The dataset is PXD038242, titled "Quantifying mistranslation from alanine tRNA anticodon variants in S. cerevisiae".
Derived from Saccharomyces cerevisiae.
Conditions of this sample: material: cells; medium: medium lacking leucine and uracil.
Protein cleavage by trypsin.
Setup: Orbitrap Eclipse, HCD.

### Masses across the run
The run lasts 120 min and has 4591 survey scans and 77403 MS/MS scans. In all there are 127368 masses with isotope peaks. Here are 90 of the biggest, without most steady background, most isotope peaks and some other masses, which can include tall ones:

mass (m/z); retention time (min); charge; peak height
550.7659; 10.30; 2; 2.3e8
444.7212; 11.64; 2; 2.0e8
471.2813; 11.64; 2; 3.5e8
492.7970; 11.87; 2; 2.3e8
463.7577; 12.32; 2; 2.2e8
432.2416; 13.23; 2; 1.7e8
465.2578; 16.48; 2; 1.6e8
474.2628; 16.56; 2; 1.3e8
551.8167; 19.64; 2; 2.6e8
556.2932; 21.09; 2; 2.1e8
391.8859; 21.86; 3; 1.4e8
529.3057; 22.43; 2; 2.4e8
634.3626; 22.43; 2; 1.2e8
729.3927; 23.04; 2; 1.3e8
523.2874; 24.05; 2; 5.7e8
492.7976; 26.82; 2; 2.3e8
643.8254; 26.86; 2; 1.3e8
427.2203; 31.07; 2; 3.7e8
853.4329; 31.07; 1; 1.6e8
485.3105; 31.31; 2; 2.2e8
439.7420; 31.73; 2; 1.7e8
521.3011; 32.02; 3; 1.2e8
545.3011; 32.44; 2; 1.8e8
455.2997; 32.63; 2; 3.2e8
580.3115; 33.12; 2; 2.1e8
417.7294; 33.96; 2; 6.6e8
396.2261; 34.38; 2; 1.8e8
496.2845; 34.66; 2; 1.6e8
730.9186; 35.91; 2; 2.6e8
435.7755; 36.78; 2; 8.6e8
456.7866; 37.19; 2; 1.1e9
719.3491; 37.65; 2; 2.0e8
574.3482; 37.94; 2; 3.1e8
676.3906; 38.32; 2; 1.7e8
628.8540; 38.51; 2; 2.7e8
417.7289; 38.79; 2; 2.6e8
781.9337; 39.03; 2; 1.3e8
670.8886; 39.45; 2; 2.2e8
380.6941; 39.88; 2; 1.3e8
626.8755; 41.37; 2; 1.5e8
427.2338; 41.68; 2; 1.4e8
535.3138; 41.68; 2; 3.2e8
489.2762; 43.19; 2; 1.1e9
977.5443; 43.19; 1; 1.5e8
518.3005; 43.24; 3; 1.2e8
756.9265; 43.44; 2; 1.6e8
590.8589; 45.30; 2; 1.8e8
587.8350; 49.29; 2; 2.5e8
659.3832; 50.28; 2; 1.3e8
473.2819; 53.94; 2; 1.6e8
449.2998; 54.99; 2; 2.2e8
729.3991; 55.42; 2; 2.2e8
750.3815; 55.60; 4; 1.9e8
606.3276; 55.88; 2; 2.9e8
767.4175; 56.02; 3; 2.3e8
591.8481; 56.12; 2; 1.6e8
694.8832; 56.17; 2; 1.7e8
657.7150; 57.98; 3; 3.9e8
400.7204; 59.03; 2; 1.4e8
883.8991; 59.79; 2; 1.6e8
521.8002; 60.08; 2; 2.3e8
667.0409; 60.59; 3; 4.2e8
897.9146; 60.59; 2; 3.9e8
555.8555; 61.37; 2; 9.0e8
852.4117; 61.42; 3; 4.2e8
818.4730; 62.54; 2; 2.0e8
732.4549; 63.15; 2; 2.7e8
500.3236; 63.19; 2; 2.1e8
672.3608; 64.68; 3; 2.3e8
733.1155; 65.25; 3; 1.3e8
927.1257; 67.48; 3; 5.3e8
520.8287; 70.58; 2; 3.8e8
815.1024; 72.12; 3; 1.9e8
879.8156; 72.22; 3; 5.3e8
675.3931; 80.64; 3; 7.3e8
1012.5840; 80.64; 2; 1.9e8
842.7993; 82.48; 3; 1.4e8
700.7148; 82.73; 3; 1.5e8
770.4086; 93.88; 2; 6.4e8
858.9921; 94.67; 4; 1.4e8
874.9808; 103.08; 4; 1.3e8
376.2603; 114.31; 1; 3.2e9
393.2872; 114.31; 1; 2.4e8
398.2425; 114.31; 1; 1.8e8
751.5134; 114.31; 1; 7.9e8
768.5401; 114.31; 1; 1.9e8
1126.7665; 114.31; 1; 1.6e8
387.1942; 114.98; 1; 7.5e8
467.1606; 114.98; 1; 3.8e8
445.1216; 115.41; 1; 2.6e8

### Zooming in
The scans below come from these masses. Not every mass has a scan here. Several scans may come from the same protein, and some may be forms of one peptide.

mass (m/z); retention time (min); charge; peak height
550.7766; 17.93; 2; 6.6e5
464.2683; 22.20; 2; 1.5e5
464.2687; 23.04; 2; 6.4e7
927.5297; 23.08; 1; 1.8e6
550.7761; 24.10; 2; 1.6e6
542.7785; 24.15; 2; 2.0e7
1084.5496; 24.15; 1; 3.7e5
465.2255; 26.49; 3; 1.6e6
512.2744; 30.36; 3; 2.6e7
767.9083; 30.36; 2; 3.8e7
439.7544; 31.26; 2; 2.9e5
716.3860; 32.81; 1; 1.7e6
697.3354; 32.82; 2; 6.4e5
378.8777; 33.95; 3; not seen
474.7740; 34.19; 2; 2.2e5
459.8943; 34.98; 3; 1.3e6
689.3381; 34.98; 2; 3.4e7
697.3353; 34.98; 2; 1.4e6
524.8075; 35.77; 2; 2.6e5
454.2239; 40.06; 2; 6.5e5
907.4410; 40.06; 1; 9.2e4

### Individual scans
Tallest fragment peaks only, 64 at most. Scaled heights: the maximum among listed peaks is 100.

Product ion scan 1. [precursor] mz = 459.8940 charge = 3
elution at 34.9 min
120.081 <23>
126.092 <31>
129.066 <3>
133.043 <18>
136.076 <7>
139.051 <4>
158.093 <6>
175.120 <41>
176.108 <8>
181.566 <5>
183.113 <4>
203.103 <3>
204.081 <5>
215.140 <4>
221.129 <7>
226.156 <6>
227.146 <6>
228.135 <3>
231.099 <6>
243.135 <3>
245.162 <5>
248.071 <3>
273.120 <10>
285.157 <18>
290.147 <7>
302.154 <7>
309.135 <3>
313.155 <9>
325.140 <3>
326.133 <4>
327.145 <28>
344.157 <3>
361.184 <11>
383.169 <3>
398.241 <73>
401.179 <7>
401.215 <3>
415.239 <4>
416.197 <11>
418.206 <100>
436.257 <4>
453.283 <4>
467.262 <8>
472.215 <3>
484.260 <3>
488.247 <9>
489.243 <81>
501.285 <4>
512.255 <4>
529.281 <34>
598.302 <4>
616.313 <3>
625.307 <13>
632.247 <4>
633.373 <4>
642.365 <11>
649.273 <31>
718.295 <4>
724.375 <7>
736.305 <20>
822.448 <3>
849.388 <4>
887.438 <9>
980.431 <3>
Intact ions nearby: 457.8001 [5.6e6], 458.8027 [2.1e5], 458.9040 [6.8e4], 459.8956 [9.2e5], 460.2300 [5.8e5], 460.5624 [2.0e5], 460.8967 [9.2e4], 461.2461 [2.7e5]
Peptide call: INK[Acetyl]MLSC[Carbamidomethyl]AGADR
Estimated probability: 0.98
From: Large ribosomal subunit protein uL16 (RPL10, P41805)
What each peak is: 126.09 (K(ac)-NH3 immonium) | 129.07 (internal AG) | 133.04 (C(cam) immonium) | 158.09 (y(1)-NH3) | 175.12 (y(1)) | 228.14 (b(2)) | 248.07 (internal SC[Carbamidomethyl]) | 273.12 (y(2)-NH3) | 285.16 (internal NK[Acetyl]) | 290.15 (y(2)) | 302.15 (internal K[Acetyl]M) | 325.14 (y(6)++) | 344.16 (y(3)-NH3) | 361.18 (y(3)) | 398.24 (b(3)) | 401.18 (y(4)-NH3) | 415.24 (internal K[Acetyl]ML) | 416.20 (y(8)-H2O++) | 418.21 (y(4)) | 472.22 (y(5)-NH3) | 489.24 (y(5)) | 501.29 (a(4)) | 512.26 (b(4)-NH3) | 529.28 (b(4)) | 632.25 (y(6)-NH3) | 642.37 (b(5)) | 649.27 (y(6)) | 718.30 (y(7)-H2O) | 736.31 (y(7)) | 849.39 (y(8)) | 980.43 (y(9))
Probably mixed in: FTEIYVHSPER [z=3] - 401.22 (y(3)) | 488.25 (y(4)) | 625.31 (y(5)) | 724.38 (y(6)) | 887.44 (y(7))

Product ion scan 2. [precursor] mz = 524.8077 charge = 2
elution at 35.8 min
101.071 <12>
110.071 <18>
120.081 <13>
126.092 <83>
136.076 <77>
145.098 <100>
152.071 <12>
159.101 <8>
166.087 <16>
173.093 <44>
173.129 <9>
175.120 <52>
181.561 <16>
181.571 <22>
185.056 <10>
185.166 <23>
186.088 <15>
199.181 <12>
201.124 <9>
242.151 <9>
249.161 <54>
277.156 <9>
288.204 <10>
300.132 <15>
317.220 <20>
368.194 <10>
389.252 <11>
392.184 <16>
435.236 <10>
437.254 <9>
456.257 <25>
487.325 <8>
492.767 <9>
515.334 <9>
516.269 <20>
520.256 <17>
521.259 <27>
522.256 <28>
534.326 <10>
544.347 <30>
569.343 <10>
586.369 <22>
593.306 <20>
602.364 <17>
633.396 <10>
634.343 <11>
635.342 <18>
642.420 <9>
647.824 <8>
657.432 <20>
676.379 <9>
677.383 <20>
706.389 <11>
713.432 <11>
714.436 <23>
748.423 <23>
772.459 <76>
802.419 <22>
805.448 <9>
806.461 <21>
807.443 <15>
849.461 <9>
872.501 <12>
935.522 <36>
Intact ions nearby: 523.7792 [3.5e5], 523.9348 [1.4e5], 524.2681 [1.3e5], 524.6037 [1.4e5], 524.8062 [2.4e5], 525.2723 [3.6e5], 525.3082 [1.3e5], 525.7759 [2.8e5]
Peptide call: IYDLGK[Acetyl]K[Acetyl]K
Estimated probability: 0.55
Alternatives: IYDLGK[Acetyl]KK[Acetyl] (confidence 0.30)
From: Large ribosomal subunit protein uL16 (RPL10, P41805)
What each peak is, assuming the first: 126.09 (K(ac)-NH3 immonium) | 136.08 (Y immonium) | 249.16 (a(2)) | 277.16 (b(2)) | 317.22 (y(2)) | 392.18 (b(3)) | 487.33 (y(3)) | 544.35 (y(4)) | 657.43 (y(5)) | 772.46 (y(6)) | 935.52 (y(7))

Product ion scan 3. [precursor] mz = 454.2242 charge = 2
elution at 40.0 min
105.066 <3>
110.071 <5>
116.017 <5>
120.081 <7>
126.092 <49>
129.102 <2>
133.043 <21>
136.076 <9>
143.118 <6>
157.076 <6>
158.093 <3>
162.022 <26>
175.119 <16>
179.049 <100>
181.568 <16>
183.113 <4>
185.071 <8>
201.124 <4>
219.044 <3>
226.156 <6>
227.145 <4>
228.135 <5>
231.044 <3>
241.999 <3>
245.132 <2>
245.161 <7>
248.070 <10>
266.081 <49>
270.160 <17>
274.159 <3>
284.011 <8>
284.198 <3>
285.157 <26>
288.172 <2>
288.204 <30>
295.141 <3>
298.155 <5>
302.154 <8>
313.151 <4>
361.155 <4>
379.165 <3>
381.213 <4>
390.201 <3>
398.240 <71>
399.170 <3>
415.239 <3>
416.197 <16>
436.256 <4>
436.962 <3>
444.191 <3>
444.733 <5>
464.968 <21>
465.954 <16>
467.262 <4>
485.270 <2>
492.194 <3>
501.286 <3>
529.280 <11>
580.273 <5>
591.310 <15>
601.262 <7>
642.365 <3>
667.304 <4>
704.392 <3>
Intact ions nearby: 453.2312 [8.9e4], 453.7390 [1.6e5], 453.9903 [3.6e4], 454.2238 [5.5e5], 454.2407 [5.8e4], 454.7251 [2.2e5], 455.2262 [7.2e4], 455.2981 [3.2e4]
Compared with scan 1, the neutral mass is about 470.23 Da lighter. The peaks in common include scan 1's b(2), b(3), b(4) and b(5). Moved by the same mass: scan 1's y(6) to 179.05 (y(1) here), y(7) to 266.08 (y(2) here), y(8) to 379.17 (y(3) here).
Peptide call: INK[Acetyl]MLSC[Carbamidomethyl]
Estimated probability: 0.98
From: Large ribosomal subunit protein uL16 (RPL10, P41805)
What each peak is: 126.09 (K(ac)-NH3 immonium) | 133.04 (C(cam) immonium) | 143.12 (K(ac) immonium) | 179.05 (y(1)) | 228.14 (b(2)) | 248.07 (y(2)-H2O) | 266.08 (y(2)) | 361.16 (y(3)-H2O) | 379.17 (y(3)) | 381.21 (b(3)-NH3) | 398.24 (b(3)) | 415.24 (internal K[Acetyl]ML) | 416.20 (internal NK[Acetyl]M) | 492.19 (y(4)-H2O) | 501.29 (a(4)) | 529.28 (b(4)) | 642.37 (b(5))

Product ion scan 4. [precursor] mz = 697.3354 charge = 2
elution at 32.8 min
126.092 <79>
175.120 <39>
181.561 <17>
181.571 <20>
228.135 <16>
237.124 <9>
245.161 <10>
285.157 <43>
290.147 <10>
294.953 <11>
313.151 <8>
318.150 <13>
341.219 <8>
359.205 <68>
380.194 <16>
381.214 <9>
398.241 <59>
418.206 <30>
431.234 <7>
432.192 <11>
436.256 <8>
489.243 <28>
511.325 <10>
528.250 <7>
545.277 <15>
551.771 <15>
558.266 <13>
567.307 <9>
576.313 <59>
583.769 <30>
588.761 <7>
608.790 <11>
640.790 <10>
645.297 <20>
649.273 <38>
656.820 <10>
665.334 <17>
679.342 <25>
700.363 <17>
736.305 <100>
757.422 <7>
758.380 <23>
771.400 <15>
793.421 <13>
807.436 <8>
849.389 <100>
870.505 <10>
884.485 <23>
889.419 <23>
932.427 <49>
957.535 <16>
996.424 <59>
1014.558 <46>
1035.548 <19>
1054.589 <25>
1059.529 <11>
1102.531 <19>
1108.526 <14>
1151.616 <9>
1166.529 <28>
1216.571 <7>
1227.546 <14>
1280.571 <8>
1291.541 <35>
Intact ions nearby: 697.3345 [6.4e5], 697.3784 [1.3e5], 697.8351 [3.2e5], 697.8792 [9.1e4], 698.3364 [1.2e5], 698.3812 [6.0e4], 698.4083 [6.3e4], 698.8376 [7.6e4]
Compared with scan 1, this peptide measures about 16.00 Da heavier. The peaks in common include that scan's b(3), y(1), y(2), y(4), y(5), y(6), y(7) and y(8). Moved by the same mass: that scan's b(4) to 545.28, y(9) to 996.42.
Peptide call: INK[Acetyl]M[Oxidation]LSC[Carbamidomethyl]AGADR
Estimated probability: 0.99
From: Large ribosomal subunit protein uL16 (RPL10, P41805)
What each peak is: 126.09 (K(ac)-NH3 immonium) | 175.12 (y(1)) | 228.14 (b(2)) | 290.15 (y(2)) | 381.21 (b(3)-NH3) | 398.24 (b(3)) | 418.21 (y(4)) | 431.23 (internal K[Acetyl]M[Oxidation]L) | 432.19 (internal NK[Acetyl]M[Oxidation]) | 489.24 (y(5)) | 528.25 (b(4)-NH3) | 545.28 (b(4)) | 551.77 (y(10)-CH4SO++) | 583.77 (y(10)++) | 608.79 (y(11)-CH4SO++) | 640.79 (y(11)++) | 649.27 (y(6)) | 665.33 (precursor-CH4SO++) | 736.31 (y(7)) | 849.39 (y(8)) | 932.43 (y(9)-CH4SO) | 996.42 (y(9)) | 1102.53 (y(10)-CH4SO) | 1166.53 (y(10)) | 1216.57 (y(11)-CH4SO) | 1280.57 (y(11))

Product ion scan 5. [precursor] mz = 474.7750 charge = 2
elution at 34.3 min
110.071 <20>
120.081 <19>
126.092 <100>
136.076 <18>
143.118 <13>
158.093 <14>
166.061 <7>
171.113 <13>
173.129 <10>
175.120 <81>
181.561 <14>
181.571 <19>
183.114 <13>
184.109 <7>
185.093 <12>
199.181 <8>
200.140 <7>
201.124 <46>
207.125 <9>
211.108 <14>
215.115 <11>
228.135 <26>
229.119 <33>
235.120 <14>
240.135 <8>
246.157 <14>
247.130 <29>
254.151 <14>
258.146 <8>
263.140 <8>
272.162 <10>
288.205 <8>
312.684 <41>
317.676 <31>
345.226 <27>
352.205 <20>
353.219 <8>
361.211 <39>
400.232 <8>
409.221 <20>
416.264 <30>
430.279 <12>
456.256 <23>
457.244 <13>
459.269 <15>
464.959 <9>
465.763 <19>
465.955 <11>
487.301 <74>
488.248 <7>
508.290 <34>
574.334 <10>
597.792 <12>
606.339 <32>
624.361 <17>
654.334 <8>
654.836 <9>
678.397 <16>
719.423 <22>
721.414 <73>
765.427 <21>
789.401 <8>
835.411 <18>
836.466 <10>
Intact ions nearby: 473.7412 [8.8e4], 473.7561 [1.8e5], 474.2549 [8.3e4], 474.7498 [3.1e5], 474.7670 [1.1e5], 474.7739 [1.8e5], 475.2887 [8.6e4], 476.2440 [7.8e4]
Peptide call: GK[Acetyl]PHGLAAR
Estimated probability: 0.98
From: Large ribosomal subunit protein uL16 (RPL10, P41805)
What each peak is: 110.07 (H immonium) | 126.09 (K(ac)-NH3 immonium) | 143.12 (K(ac) immonium) | 158.09 (y(1)-NH3) | 175.12 (y(1)) | 200.14 (a(2)) | 211.11 (b(2)-NH3) | 228.14 (b(2)) | 246.16 (y(2)) | 312.68 (y(6)++) | 361.21 (y(7)++) | 430.28 (y(4)) | 487.30 (y(5)) | 624.36 (y(6)) | 721.41 (y(7))

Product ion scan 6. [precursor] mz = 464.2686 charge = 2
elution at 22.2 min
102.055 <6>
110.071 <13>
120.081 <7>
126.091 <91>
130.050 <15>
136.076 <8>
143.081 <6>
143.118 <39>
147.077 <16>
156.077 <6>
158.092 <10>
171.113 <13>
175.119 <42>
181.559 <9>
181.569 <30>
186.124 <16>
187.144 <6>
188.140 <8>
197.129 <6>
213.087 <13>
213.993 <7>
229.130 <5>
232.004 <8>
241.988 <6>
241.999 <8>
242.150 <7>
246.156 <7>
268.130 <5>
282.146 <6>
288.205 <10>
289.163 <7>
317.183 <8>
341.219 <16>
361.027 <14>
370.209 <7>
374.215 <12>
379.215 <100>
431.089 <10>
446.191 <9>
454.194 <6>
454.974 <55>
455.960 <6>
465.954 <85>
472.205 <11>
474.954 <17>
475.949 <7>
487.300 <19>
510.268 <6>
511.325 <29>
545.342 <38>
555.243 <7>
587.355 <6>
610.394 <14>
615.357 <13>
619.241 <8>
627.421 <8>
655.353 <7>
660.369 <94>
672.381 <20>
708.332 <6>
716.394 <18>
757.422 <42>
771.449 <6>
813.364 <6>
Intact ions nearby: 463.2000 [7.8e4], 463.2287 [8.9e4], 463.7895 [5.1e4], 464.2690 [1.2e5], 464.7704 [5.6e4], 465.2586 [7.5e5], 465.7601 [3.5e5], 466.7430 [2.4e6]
Peptide call: AVPDSK[Acetyl]IR
Estimated probability: 0.80
From: Large ribosomal subunit protein uL16 (RPL10, P41805), if the peptide is right
What each peak is: 126.09 (K(ac)-NH3 immonium) | 143.12 (a(2)) | 158.09 (y(1)-NH3) | 171.11 (b(2)) | 175.12 (y(1)) | 288.21 (y(2)) | 370.21 (y(6)-H2O++) | 379.22 (y(6)++) | 545.34 (y(4)) | 660.37 (y(5)) | 757.42 (y(6))

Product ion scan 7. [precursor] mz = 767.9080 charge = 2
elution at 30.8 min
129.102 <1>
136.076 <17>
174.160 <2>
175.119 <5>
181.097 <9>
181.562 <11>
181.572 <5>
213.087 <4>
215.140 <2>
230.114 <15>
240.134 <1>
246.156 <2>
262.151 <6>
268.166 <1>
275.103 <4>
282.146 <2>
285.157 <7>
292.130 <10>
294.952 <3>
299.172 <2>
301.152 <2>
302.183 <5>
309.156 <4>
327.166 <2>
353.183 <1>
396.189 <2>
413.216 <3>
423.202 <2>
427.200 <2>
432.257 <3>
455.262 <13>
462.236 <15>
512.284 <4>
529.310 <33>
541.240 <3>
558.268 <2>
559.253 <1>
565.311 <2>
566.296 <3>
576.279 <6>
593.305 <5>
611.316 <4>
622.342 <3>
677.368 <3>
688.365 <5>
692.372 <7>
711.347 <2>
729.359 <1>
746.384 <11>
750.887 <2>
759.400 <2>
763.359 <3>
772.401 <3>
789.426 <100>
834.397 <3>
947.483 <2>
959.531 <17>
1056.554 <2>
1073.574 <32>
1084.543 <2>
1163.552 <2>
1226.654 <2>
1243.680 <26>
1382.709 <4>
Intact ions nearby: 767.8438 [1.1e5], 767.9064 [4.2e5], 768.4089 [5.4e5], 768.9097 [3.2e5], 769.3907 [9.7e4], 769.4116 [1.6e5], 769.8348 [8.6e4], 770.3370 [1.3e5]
Peptide call: YQK[Acetyl]NK[Acetyl]PYPK[Acetyl]SR
Estimated probability: 0.90
From: Large ribosomal subunit protein uL16 (RPL10, P41805)
What each peak is: 136.08 (Y immonium) | 175.12 (y(1)) | 262.15 (y(2)) | 268.17 (internal K[Acetyl]P) | 275.10 (b(2)-NH3) | 285.16 (internal K[Acetyl]N) | 292.13 (b(2)) | 299.17 (internal QK[Acetyl]) | 413.22 (b(6)-H2O++) | 432.26 (y(3)) | 455.26 (internal K[Acetyl]NK[Acetyl]) | 462.24 (b(3)) | 512.28 (y(4)-NH3) | 529.31 (y(4)) | 558.27 (b(4)-H2O) | 559.25 (b(4)-NH3) | 576.28 (b(4)) | 622.34 (y(9)++) | 677.37 (y(10)-H2O++) | 692.37 (y(5)) | 729.36 (b(5)-NH3) | 746.38 (b(5)) | 772.40 (y(6)-NH3) | 789.43 (y(6)) | 959.53 (y(7)) | 1056.55 (y(8)-NH3) | 1073.57 (y(8)) | 1226.65 (y(9)-NH3) | 1243.68 (y(9))

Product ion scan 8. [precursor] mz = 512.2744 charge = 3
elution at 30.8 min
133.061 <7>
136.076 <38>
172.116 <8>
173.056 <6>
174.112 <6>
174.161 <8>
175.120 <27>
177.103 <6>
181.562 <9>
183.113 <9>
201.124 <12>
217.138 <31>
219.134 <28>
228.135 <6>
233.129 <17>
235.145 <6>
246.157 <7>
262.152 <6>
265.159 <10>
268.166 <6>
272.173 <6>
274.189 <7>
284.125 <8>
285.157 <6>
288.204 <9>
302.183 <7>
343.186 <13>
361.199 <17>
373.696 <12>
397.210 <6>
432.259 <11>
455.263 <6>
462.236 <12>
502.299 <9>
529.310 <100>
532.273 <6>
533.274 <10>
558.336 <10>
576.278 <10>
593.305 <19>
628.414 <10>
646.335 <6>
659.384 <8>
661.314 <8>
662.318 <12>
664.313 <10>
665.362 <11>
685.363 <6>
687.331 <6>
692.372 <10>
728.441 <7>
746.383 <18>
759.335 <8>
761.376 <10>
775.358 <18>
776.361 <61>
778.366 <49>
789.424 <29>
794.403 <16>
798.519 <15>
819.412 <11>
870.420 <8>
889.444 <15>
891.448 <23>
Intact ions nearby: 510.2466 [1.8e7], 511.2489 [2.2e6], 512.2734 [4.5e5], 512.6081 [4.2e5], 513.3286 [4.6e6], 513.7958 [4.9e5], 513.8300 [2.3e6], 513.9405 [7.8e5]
Same neutral mass as scan 7, at another charge and at about the same time. The peaks in common include that scan's b(4), b(5), y(1), y(2), y(3), y(4), y(5) and y(6).
Peptide call: YQK[Acetyl]NK[Acetyl]PYPK[Acetyl]SR
Estimated probability: 0.60
Alternatives: [Acetyl]-YQKNK[Acetyl]PYPK[Acetyl]SR (confidence 0.10)
From: Large ribosomal subunit protein uL16 (RPL10, P41805), if the peptide is right
What each peak is, assuming the first: 136.08 (Y immonium) | 175.12 (y(1)) | 262.15 (y(2)) | 265.16 (y(4)++) | 373.70 (b(5)++) | 432.26 (y(3)) | 455.26 (internal K[Acetyl]NK[Acetyl]) | 462.24 (b(3)) | 529.31 (y(4)) | 576.28 (b(4)) | 692.37 (y(5)) | 746.38 (b(5)) | 789.42 (y(6))

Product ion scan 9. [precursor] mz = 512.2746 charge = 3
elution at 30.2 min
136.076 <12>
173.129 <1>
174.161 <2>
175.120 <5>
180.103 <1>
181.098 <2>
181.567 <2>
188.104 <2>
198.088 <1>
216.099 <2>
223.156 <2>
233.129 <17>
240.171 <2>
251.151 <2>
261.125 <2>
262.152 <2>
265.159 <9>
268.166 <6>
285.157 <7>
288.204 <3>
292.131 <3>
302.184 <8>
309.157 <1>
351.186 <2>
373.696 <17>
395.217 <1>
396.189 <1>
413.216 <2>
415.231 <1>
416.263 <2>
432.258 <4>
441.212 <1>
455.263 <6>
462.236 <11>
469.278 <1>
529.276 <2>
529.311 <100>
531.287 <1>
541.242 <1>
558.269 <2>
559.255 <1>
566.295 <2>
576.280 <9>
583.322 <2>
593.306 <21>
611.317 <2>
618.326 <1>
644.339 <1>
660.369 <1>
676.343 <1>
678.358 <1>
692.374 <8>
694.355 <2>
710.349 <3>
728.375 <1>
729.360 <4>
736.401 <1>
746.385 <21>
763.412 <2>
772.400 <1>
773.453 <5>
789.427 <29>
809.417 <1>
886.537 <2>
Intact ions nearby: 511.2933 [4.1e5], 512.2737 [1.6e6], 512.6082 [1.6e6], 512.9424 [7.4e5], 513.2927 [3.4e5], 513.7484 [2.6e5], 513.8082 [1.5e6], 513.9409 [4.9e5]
Same neutral mass as scan 7, in a different charge state. Shared peaks include that scan's b(4), b(5), y(1), y(2), y(3), y(4), y(5) and y(6).
Peptide call: YQK[Acetyl]NK[Acetyl]PYPK[Acetyl]SR
Estimated probability: 0.85
From: Large ribosomal subunit protein uL16 (RPL10, P41805)
What each peak is: 136.08 (Y immonium) | 175.12 (y(1)) | 233.13 (internal PY-CO) | 240.17 (internal K[Acetyl]P-CO) | 261.13 (internal PY) | 262.15 (y(2)) | 265.16 (y(4)++) | 268.17 (internal K[Acetyl]P) | 285.16 (internal K[Acetyl]N) | 292.13 (b(2)) | 373.70 (b(5)++) | 395.22 (y(6)++) | 413.22 (b(6)-H2O++) | 415.23 (y(3)-NH3) | 432.26 (y(3)) | 455.26 (internal K[Acetyl]NK[Acetyl]) | 462.24 (b(3)) | 529.31 (y(4)) | 558.27 (b(4)-H2O) | 559.26 (b(4)-NH3) | 576.28 (b(4)) | 583.32 (internal QK[Acetyl]NK[Acetyl]) | 692.37 (y(5)) | 728.38 (b(5)-H2O) | 729.36 (b(5)-NH3) | 746.39 (b(5)) | 772.40 (y(6)-NH3) | 789.43 (y(6))

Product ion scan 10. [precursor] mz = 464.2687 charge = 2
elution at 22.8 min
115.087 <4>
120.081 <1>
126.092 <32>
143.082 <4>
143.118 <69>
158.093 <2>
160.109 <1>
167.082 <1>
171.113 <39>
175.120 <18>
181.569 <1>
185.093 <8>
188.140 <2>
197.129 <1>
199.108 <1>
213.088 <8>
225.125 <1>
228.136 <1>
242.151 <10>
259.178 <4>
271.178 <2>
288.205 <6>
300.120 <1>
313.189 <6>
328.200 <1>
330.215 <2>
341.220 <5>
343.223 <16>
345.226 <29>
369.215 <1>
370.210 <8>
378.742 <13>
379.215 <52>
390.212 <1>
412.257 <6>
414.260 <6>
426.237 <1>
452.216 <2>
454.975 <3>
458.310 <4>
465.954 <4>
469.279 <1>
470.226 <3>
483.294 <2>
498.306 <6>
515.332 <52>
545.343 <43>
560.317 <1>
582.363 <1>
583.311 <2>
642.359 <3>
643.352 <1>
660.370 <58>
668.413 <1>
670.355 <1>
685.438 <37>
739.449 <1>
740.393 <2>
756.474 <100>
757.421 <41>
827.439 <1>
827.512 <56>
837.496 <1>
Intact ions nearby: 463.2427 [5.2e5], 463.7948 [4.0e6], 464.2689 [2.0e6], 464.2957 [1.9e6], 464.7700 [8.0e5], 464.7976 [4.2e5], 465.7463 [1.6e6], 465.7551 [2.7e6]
Peptide call: AVPDSK[Acetyl]IR
Estimated probability: 0.98
From: Large ribosomal subunit protein uL16 (RPL10, P41805)
What each peak is: 126.09 (K(ac)-NH3 immonium) | 143.12 (a(2)) | 158.09 (y(1)-NH3) | 171.11 (b(2)) | 175.12 (y(1)) | 185.09 (internal PD-CO) | 197.13 (internal VP) | 213.09 (internal PD) | 271.18 (y(2)-NH3) | 288.21 (y(2)) | 300.12 (internal PDS) | 370.21 (y(6)-H2O++) | 379.22 (y(6)++) | 452.22 (b(5)-H2O) | 458.31 (y(3)) | 470.23 (b(5)) | 545.34 (y(4)) | 583.31 (internal PDSK[Acetyl]I) | 642.36 (y(5)-H2O) | 660.37 (y(5)) | 740.39 (y(6)-NH3) | 757.42 (y(6))

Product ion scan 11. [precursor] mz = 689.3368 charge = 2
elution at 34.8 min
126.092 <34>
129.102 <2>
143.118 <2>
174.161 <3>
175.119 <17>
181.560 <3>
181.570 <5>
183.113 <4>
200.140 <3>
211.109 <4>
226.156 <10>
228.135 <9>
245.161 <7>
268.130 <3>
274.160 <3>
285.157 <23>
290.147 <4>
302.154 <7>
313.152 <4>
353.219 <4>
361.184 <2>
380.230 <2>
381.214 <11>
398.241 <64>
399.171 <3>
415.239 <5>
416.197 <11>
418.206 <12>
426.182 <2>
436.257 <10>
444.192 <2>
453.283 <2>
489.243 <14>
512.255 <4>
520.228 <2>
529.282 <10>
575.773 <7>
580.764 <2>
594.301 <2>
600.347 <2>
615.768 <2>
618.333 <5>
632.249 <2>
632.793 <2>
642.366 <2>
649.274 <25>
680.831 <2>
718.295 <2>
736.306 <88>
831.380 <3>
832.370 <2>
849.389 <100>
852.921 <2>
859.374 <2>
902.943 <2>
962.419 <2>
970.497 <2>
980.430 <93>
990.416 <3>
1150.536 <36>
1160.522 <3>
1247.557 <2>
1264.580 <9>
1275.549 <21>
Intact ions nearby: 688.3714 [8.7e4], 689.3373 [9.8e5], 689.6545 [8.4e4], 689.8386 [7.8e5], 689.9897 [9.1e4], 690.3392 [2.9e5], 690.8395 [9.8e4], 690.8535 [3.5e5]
The same neutral mass as scan 1, in a different charge state and at about the same time. The peaks in common include scan 1's y(2), y(3), y(4), y(5), y(6), y(7), y(8) and y(9).
Peptide call: INK[Acetyl]MLSC[Carbamidomethyl]AGADR
Estimated probability: 0.99
From: Large ribosomal subunit protein uL16 (RPL10, P41805)
What each peak is: 126.09 (K(ac)-NH3 immonium) | 143.12 (K(ac) immonium) | 175.12 (y(1)) | 200.14 (a(2)) | 211.11 (b(2)-NH3) | 228.14 (b(2)) | 274.16 (internal K[Acetyl]M-CO) | 285.16 (internal NK[Acetyl]) | 290.15 (y(2)) | 302.15 (internal K[Acetyl]M) | 361.18 (y(3)) | 380.23 (b(3)-H2O) | 381.21 (b(3)-NH3) | 398.24 (b(3)) | 415.24 (internal K[Acetyl]ML) | 416.20 (y(8)-H2O++) | 418.21 (y(4)) | 489.24 (y(5)) | 512.26 (b(4)-NH3) | 529.28 (b(4)) | 575.77 (y(10)++) | 632.25 (y(6)-NH3) | 632.79 (y(11)++) | 642.37 (b(5)) | 649.27 (y(6)) | 718.30 (y(7)-H2O) | 736.31 (y(7)) | 831.38 (y(8)-H2O) | 832.37 (y(8)-NH3) | 849.39 (y(8)) | 962.42 (y(9)-H2O) | 980.43 (y(9)) | 1150.54 (y(10)) | 1247.56 (y(11)-NH3) | 1264.58 (y(11))

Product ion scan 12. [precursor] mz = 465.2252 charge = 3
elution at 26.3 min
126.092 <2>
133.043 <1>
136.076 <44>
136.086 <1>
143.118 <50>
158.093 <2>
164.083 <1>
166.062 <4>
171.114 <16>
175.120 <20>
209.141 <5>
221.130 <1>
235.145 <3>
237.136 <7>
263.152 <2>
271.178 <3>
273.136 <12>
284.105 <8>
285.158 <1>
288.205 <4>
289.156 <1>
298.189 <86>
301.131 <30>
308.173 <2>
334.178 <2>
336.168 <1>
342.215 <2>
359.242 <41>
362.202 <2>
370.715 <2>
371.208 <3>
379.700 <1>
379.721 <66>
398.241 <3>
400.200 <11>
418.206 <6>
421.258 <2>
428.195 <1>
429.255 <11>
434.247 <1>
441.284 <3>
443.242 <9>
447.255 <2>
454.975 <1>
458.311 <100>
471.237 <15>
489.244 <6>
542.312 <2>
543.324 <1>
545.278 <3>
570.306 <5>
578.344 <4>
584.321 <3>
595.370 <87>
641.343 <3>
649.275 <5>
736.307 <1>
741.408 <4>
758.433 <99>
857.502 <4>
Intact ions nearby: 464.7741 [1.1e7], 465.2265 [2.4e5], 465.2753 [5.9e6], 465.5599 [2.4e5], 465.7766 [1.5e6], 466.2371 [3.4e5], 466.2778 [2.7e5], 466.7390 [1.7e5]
The same neutral mass as scan 4, in a different charge state, but 6 min earlier. A modification may sit on another residue here, which would move the fragments between the two sites. The peaks in common include scan 4's b(3), b(4), y(1), y(4), y(5), y(6) and y(7).
Peptide call: [Acetyl]-INKM[Oxidation]LSC[Carbamidomethyl]AGADR
Estimated probability: 0.65
Alternatives: INK[Acetyl]M[Oxidation]LSC[Carbamidomethyl]AGADR (confidence 0.25)
From: Large ribosomal subunit protein uL16 (RPL10, P41805)
What each peak is, assuming the first: 133.04 (C(cam) immonium) | 158.09 (y(1)-NH3) | 175.12 (y(1)) | 398.24 (b(3)) | 400.20 (y(4)-H2O) | 418.21 (y(4)) | 471.24 (y(5)-H2O) | 489.24 (y(5)) | 545.28 (b(4)) | 649.28 (y(6)) | 736.31 (y(7))

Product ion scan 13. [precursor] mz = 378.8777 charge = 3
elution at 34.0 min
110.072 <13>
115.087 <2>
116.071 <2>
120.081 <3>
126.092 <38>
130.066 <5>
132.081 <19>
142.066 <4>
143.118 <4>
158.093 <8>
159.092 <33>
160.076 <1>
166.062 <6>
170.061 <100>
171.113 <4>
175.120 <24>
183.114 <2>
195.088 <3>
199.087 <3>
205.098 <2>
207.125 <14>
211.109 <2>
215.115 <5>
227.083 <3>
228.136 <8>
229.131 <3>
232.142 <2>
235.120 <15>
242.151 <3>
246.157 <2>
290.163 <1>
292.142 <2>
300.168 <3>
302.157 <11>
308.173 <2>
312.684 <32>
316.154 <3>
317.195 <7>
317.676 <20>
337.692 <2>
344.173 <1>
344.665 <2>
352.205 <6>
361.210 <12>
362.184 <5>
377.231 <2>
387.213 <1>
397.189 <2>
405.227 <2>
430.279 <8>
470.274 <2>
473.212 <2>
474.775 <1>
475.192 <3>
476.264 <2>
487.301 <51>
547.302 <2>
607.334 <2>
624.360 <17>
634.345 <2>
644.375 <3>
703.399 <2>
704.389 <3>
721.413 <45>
Compared with scan 5, the neutral mass is about 186.08 Da heavier. Recurring here: that scan's y(1), y(2), y(4), y(5), y(6), y(6)++, y(7) and y(7)++.
Peptide call: WGK[Acetyl]PHGLAAR
Estimated probability: 0.99
From: Large ribosomal subunit protein uL16 (RPL10, P41805)
What each peak is: 110.07 (H immonium) | 126.09 (K(ac)-NH3 immonium) | 143.12 (K(ac) immonium) | 158.09 (y(1)-NH3) | 159.09 (W immonium) | 171.11 (internal GL) | 175.12 (y(1)) | 195.09 (internal HG) | 207.13 (internal PH-CO) | 228.14 (internal GK[Acetyl]) | 229.13 (y(2)-NH3) | 235.12 (internal PH) | 242.15 (internal GLA) | 246.16 (y(2)) | 292.14 (internal PHG) | 300.17 (y(3)-NH3) | 308.17 (internal HGL) | 312.68 (y(6)++) | 316.15 (b(5)-NH3++) | 317.20 (y(3)) | 344.17 (b(6)-H2O++) | 344.67 (b(6)-NH3++) | 361.21 (y(7)++) | 397.19 (b(3)-NH3) | 405.23 (internal K[Acetyl]PH) | 430.28 (y(4)) | 470.27 (y(5)-NH3) | 474.78 (y(9)++) | 476.26 (internal PHGLA) | 487.30 (y(5)) | 547.30 (internal PHGLAA) | 607.33 (y(6)-NH3) | 624.36 (y(6)) | 704.39 (y(7)-NH3) | 721.41 (y(7))

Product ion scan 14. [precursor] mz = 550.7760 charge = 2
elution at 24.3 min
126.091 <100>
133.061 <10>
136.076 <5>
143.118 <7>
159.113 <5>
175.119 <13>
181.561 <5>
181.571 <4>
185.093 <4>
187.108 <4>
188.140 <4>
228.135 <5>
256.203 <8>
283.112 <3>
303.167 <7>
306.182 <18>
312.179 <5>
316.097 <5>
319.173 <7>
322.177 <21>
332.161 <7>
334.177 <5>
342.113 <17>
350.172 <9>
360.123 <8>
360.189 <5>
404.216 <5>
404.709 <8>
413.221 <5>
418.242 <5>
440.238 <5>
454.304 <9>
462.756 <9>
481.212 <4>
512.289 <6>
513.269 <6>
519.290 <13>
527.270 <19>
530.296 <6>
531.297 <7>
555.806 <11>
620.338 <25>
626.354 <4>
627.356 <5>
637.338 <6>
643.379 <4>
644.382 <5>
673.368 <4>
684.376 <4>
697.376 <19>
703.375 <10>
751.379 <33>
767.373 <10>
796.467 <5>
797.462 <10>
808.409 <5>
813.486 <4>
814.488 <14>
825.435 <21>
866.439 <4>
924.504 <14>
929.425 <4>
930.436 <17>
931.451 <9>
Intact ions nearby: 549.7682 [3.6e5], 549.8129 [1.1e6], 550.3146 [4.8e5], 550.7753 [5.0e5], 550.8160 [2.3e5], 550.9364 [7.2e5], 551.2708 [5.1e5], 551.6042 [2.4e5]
Peptide call: K[Acetyl]YM[Oxidation]TTVSGR
Estimated probability: 0.99
From: Large ribosomal subunit protein uL16 (RPL10, P41805)
What each peak is: 126.09 (K(ac)-NH3 immonium) | 136.08 (Y immonium) | 143.12 (a(1)) | 175.12 (y(1)) | 306.18 (a(2)) | 319.17 (y(3)) | 334.18 (b(2)) | 418.24 (y(4)) | 481.21 (b(3)) | 519.29 (y(5)) | 620.34 (y(6)) | 703.38 (y(7)-CH4SO) | 767.37 (y(7)) | 866.44 (y(8)-CH4SO) | 930.44 (y(8))

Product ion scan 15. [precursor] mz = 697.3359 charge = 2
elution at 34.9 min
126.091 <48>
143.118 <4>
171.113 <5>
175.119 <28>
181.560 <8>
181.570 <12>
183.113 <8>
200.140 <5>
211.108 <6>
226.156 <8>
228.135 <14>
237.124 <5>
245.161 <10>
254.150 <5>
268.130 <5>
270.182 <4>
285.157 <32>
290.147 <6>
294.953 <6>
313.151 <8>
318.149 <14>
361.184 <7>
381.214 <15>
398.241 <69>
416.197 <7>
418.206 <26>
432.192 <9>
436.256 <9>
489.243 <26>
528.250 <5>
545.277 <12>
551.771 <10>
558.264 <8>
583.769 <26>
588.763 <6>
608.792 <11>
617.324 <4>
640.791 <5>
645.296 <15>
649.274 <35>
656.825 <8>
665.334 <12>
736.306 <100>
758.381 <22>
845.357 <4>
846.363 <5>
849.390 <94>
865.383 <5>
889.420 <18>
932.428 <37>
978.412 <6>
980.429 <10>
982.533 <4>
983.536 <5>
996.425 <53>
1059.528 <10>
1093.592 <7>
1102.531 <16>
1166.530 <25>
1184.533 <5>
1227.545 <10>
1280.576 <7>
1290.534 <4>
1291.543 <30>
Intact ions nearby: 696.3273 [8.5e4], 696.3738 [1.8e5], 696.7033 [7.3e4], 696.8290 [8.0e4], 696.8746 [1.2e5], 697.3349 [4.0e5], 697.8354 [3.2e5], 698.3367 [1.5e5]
Same precursor as scan 4, but 2 min later. Shared peaks include that scan's y(6), y(7), y(8), y(9), y(10), y(10)++, y(11) and y(11)++.
Peptide call: INK[Acetyl]M[Oxidation]LSC[Carbamidomethyl]AGADR
Estimated probability: 0.99
From: Large ribosomal subunit protein uL16 (RPL10, P41805)
What each peak is: 126.09 (K(ac)-NH3 immonium) | 143.12 (K(ac) immonium) | 175.12 (y(1)) | 200.14 (a(2)) | 211.11 (b(2)-NH3) | 228.14 (b(2)) | 285.16 (internal NK[Acetyl]) | 290.15 (y(2)) | 318.15 (internal K[Acetyl]M[Oxidation]) | 361.18 (y(3)) | 381.21 (b(3)-NH3) | 398.24 (b(3)) | 416.20 (y(8)-H2O++) | 418.21 (y(4)) | 432.19 (internal NK[Acetyl]M[Oxidation]) | 489.24 (y(5)) | 528.25 (b(4)-NH3) | 545.28 (b(4)) | 551.77 (y(10)-CH4SO++) | 583.77 (y(10)++) | 608.79 (y(11)-CH4SO++) | 640.79 (y(11)++) | 649.27 (y(6)) | 665.33 (precursor-CH4SO++) | 736.31 (y(7)) | 849.39 (y(8)) | 932.43 (y(9)-CH4SO) | 978.41 (y(9)-H2O) | 996.43 (y(9)) | 1102.53 (y(10)-CH4SO) | 1166.53 (y(10)) | 1280.58 (y(11))

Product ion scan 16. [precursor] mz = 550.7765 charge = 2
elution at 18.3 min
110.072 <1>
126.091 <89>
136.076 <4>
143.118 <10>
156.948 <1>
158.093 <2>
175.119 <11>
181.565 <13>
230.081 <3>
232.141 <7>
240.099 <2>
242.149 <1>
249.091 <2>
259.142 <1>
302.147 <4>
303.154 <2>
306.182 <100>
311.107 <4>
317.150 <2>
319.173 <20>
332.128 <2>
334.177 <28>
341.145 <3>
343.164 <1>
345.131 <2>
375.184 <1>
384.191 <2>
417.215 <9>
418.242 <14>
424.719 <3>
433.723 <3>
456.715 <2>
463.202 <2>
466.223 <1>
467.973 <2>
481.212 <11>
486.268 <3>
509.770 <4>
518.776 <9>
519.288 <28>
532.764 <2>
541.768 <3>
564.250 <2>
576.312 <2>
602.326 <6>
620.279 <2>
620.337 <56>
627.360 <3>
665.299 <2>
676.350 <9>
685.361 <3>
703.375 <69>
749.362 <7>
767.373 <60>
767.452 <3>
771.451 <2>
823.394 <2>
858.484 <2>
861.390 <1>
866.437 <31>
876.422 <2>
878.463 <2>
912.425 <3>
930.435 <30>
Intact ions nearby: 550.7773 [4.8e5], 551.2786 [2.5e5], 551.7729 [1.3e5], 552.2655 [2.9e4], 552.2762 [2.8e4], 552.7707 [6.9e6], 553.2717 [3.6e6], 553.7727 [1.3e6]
Same precursor as scan 14, but 6 min earlier. Recurring here: that scan's b(3), y(1), y(3), y(4), y(5), y(6), y(7) and y(8).
Peptide call: K[Acetyl]YM[Oxidation]TTVSGR
Estimated probability: 0.99
From: Large ribosomal subunit protein uL16 (RPL10, P41805)
What each peak is: 126.09 (K(ac)-NH3 immonium) | 136.08 (Y immonium) | 143.12 (a(1)) | 158.09 (y(1)-NH3) | 175.12 (y(1)) | 232.14 (y(2)) | 249.09 (internal M[Oxidation]T) | 302.15 (y(3)-NH3) | 306.18 (a(2)) | 311.11 (internal YM[Oxidation]) | 317.15 (b(2)-NH3) | 319.17 (y(3)) | 334.18 (b(2)) | 375.18 (y(7)-H2O++) | 384.19 (y(7)++) | 417.22 (b(3)-CH4SO) | 418.24 (y(4)) | 456.72 (y(8)-H2O++) | 463.20 (b(3)-H2O) | 481.21 (b(3)) | 518.78 (precursor-CH4SO++) | 519.29 (y(5)) | 541.77 (precursor-H2O++) | 564.25 (b(4)-H2O) | 602.33 (y(6)-H2O) | 620.34 (y(6)) | 665.30 (b(5)-H2O) | 703.38 (y(7)-CH4SO) | 749.36 (y(7)-H2O) | 767.37 (y(7)) | 866.44 (y(8)-CH4SO) | 912.43 (y(8)-H2O) | 930.44 (y(8))

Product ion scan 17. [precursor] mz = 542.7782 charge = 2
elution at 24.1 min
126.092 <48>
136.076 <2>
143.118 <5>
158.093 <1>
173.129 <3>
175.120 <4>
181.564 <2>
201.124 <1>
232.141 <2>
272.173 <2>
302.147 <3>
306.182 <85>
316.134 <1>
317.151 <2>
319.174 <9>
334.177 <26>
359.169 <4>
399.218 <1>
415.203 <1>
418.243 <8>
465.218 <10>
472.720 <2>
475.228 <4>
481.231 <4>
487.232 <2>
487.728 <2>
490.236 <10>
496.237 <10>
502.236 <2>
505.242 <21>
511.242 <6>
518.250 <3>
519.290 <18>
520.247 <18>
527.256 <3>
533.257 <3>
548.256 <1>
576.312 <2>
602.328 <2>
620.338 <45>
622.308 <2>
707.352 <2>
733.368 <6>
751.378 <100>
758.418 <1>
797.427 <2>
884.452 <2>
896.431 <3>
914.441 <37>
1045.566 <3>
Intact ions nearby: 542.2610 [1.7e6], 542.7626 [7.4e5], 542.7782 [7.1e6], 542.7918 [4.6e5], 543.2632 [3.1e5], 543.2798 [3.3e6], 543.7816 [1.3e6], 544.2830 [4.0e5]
Compared with scan 14, the neutral mass is about 16.00 Da lighter. The peaks in common include that scan's b(2), y(1), y(3), y(4), y(5) and y(6). Shifted by that mass: that scan's b(3) to 465.22, y(7) to 751.38, y(8) to 914.44.
Peptide call: K[Acetyl]YMTTVSGR
Estimated probability: 0.99
From: Large ribosomal subunit protein uL16 (RPL10, P41805)
What each peak is: 126.09 (K(ac)-NH3 immonium) | 136.08 (Y immonium) | 143.12 (a(1)) | 158.09 (y(1)-NH3) | 173.13 (internal TV-CO) | 175.12 (y(1)) | 201.12 (internal TV) | 232.14 (y(2)) | 302.15 (y(3)-NH3) | 306.18 (a(2)) | 317.15 (b(2)-NH3) | 319.17 (y(3)) | 334.18 (b(2)) | 418.24 (y(4)) | 465.22 (b(3)) | 519.29 (y(5)) | 548.26 (b(4)-H2O) | 602.33 (y(6)-H2O) | 620.34 (y(6)) | 733.37 (y(7)-H2O) | 751.38 (y(7)) | 896.43 (y(8)-H2O) | 914.44 (y(8))

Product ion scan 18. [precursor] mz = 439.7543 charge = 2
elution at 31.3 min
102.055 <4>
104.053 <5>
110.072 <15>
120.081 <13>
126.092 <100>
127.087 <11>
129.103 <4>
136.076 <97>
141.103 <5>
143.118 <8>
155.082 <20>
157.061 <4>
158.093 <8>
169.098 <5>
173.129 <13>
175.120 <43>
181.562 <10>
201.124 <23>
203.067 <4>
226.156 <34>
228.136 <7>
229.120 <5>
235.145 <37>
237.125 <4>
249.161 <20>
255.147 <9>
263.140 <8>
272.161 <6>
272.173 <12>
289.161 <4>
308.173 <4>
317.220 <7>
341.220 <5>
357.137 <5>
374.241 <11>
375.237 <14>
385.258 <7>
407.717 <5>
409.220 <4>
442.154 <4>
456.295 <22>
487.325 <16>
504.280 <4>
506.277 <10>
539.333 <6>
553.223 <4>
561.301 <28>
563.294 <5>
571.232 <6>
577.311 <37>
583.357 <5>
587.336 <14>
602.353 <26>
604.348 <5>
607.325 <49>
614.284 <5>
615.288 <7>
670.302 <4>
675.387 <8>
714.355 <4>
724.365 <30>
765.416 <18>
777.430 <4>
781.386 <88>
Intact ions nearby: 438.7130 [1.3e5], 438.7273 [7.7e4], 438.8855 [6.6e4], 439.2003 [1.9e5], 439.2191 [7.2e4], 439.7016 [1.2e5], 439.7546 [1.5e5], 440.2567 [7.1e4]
Peptide call: IYDLGK[Acetyl]K
Estimated probability: 0.90
Alternatives: IYDLGKK[Acetyl] (confidence 0.05)
From: Large ribosomal subunit protein uL16 (RPL10, P41805)
What each peak is, assuming the first: 126.09 (K(ac)-NH3 immonium) | 129.10 (y(1)-H2O) | 136.08 (Y immonium) | 143.12 (K(ac) immonium) | 249.16 (a(2)) | 317.22 (y(2)) | 374.24 (y(3)) | 487.33 (y(4)) | 602.35 (y(5)) | 765.42 (y(6))

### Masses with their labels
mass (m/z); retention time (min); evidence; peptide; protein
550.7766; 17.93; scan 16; K[Acetyl]YM[Oxidation]TTVSGR; RPL10
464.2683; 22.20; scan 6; AVPDSK[Acetyl]IR (uncertain); RPL10, if the peptide is right
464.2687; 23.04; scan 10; AVPDSK[Acetyl]IR; RPL10
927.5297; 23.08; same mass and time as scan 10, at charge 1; AVPDSK[Acetyl]IR; RPL10
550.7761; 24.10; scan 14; K[Acetyl]YM[Oxidation]TTVSGR; RPL10
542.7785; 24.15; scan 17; K[Acetyl]YMTTVSGR; RPL10
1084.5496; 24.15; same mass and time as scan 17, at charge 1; K[Acetyl]YMTTVSGR; RPL10
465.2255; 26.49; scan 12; [Acetyl]-INKM[Oxidation]LSC[Carbamidomethyl]AGADR (site uncertain); RPL10
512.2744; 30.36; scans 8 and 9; YQK[Acetyl]NK[Acetyl]PYPK[Acetyl]SR; RPL10
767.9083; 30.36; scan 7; YQK[Acetyl]NK[Acetyl]PYPK[Acetyl]SR; RPL10
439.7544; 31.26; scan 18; IYDLGK[Acetyl]K (site uncertain); RPL10
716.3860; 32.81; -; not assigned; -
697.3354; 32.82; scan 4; INK[Acetyl]M[Oxidation]LSC[Carbamidomethyl]AGADR; RPL10
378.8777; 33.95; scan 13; WGK[Acetyl]PHGLAAR; RPL10
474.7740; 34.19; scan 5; GK[Acetyl]PHGLAAR; RPL10
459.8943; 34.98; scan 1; INK[Acetyl]MLSC[Carbamidomethyl]AGADR; RPL10
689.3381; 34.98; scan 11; INK[Acetyl]MLSC[Carbamidomethyl]AGADR; RPL10
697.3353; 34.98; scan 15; INK[Acetyl]M[Oxidation]LSC[Carbamidomethyl]AGADR; RPL10
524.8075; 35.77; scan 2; IYDLGK[Acetyl]K[Acetyl]K (site uncertain); RPL10
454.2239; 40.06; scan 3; INK[Acetyl]MLSC[Carbamidomethyl]; RPL10
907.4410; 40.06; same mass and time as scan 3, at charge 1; INK[Acetyl]MLSC[Carbamidomethyl]; RPL10

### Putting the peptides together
- Scans 1, 2, 3, 4, 5, 7, 9, 10, 11, 12, 13, 14, 15, 16, 17 and 18: 9 peptides of Large ribosomal subunit protein uL16 (RPL10, P41805). These scans cover residues 11-21, 25-40, 74-82, 99-110 and 119-128 of its 221 residues. Scans 6 and 8 may belong here too.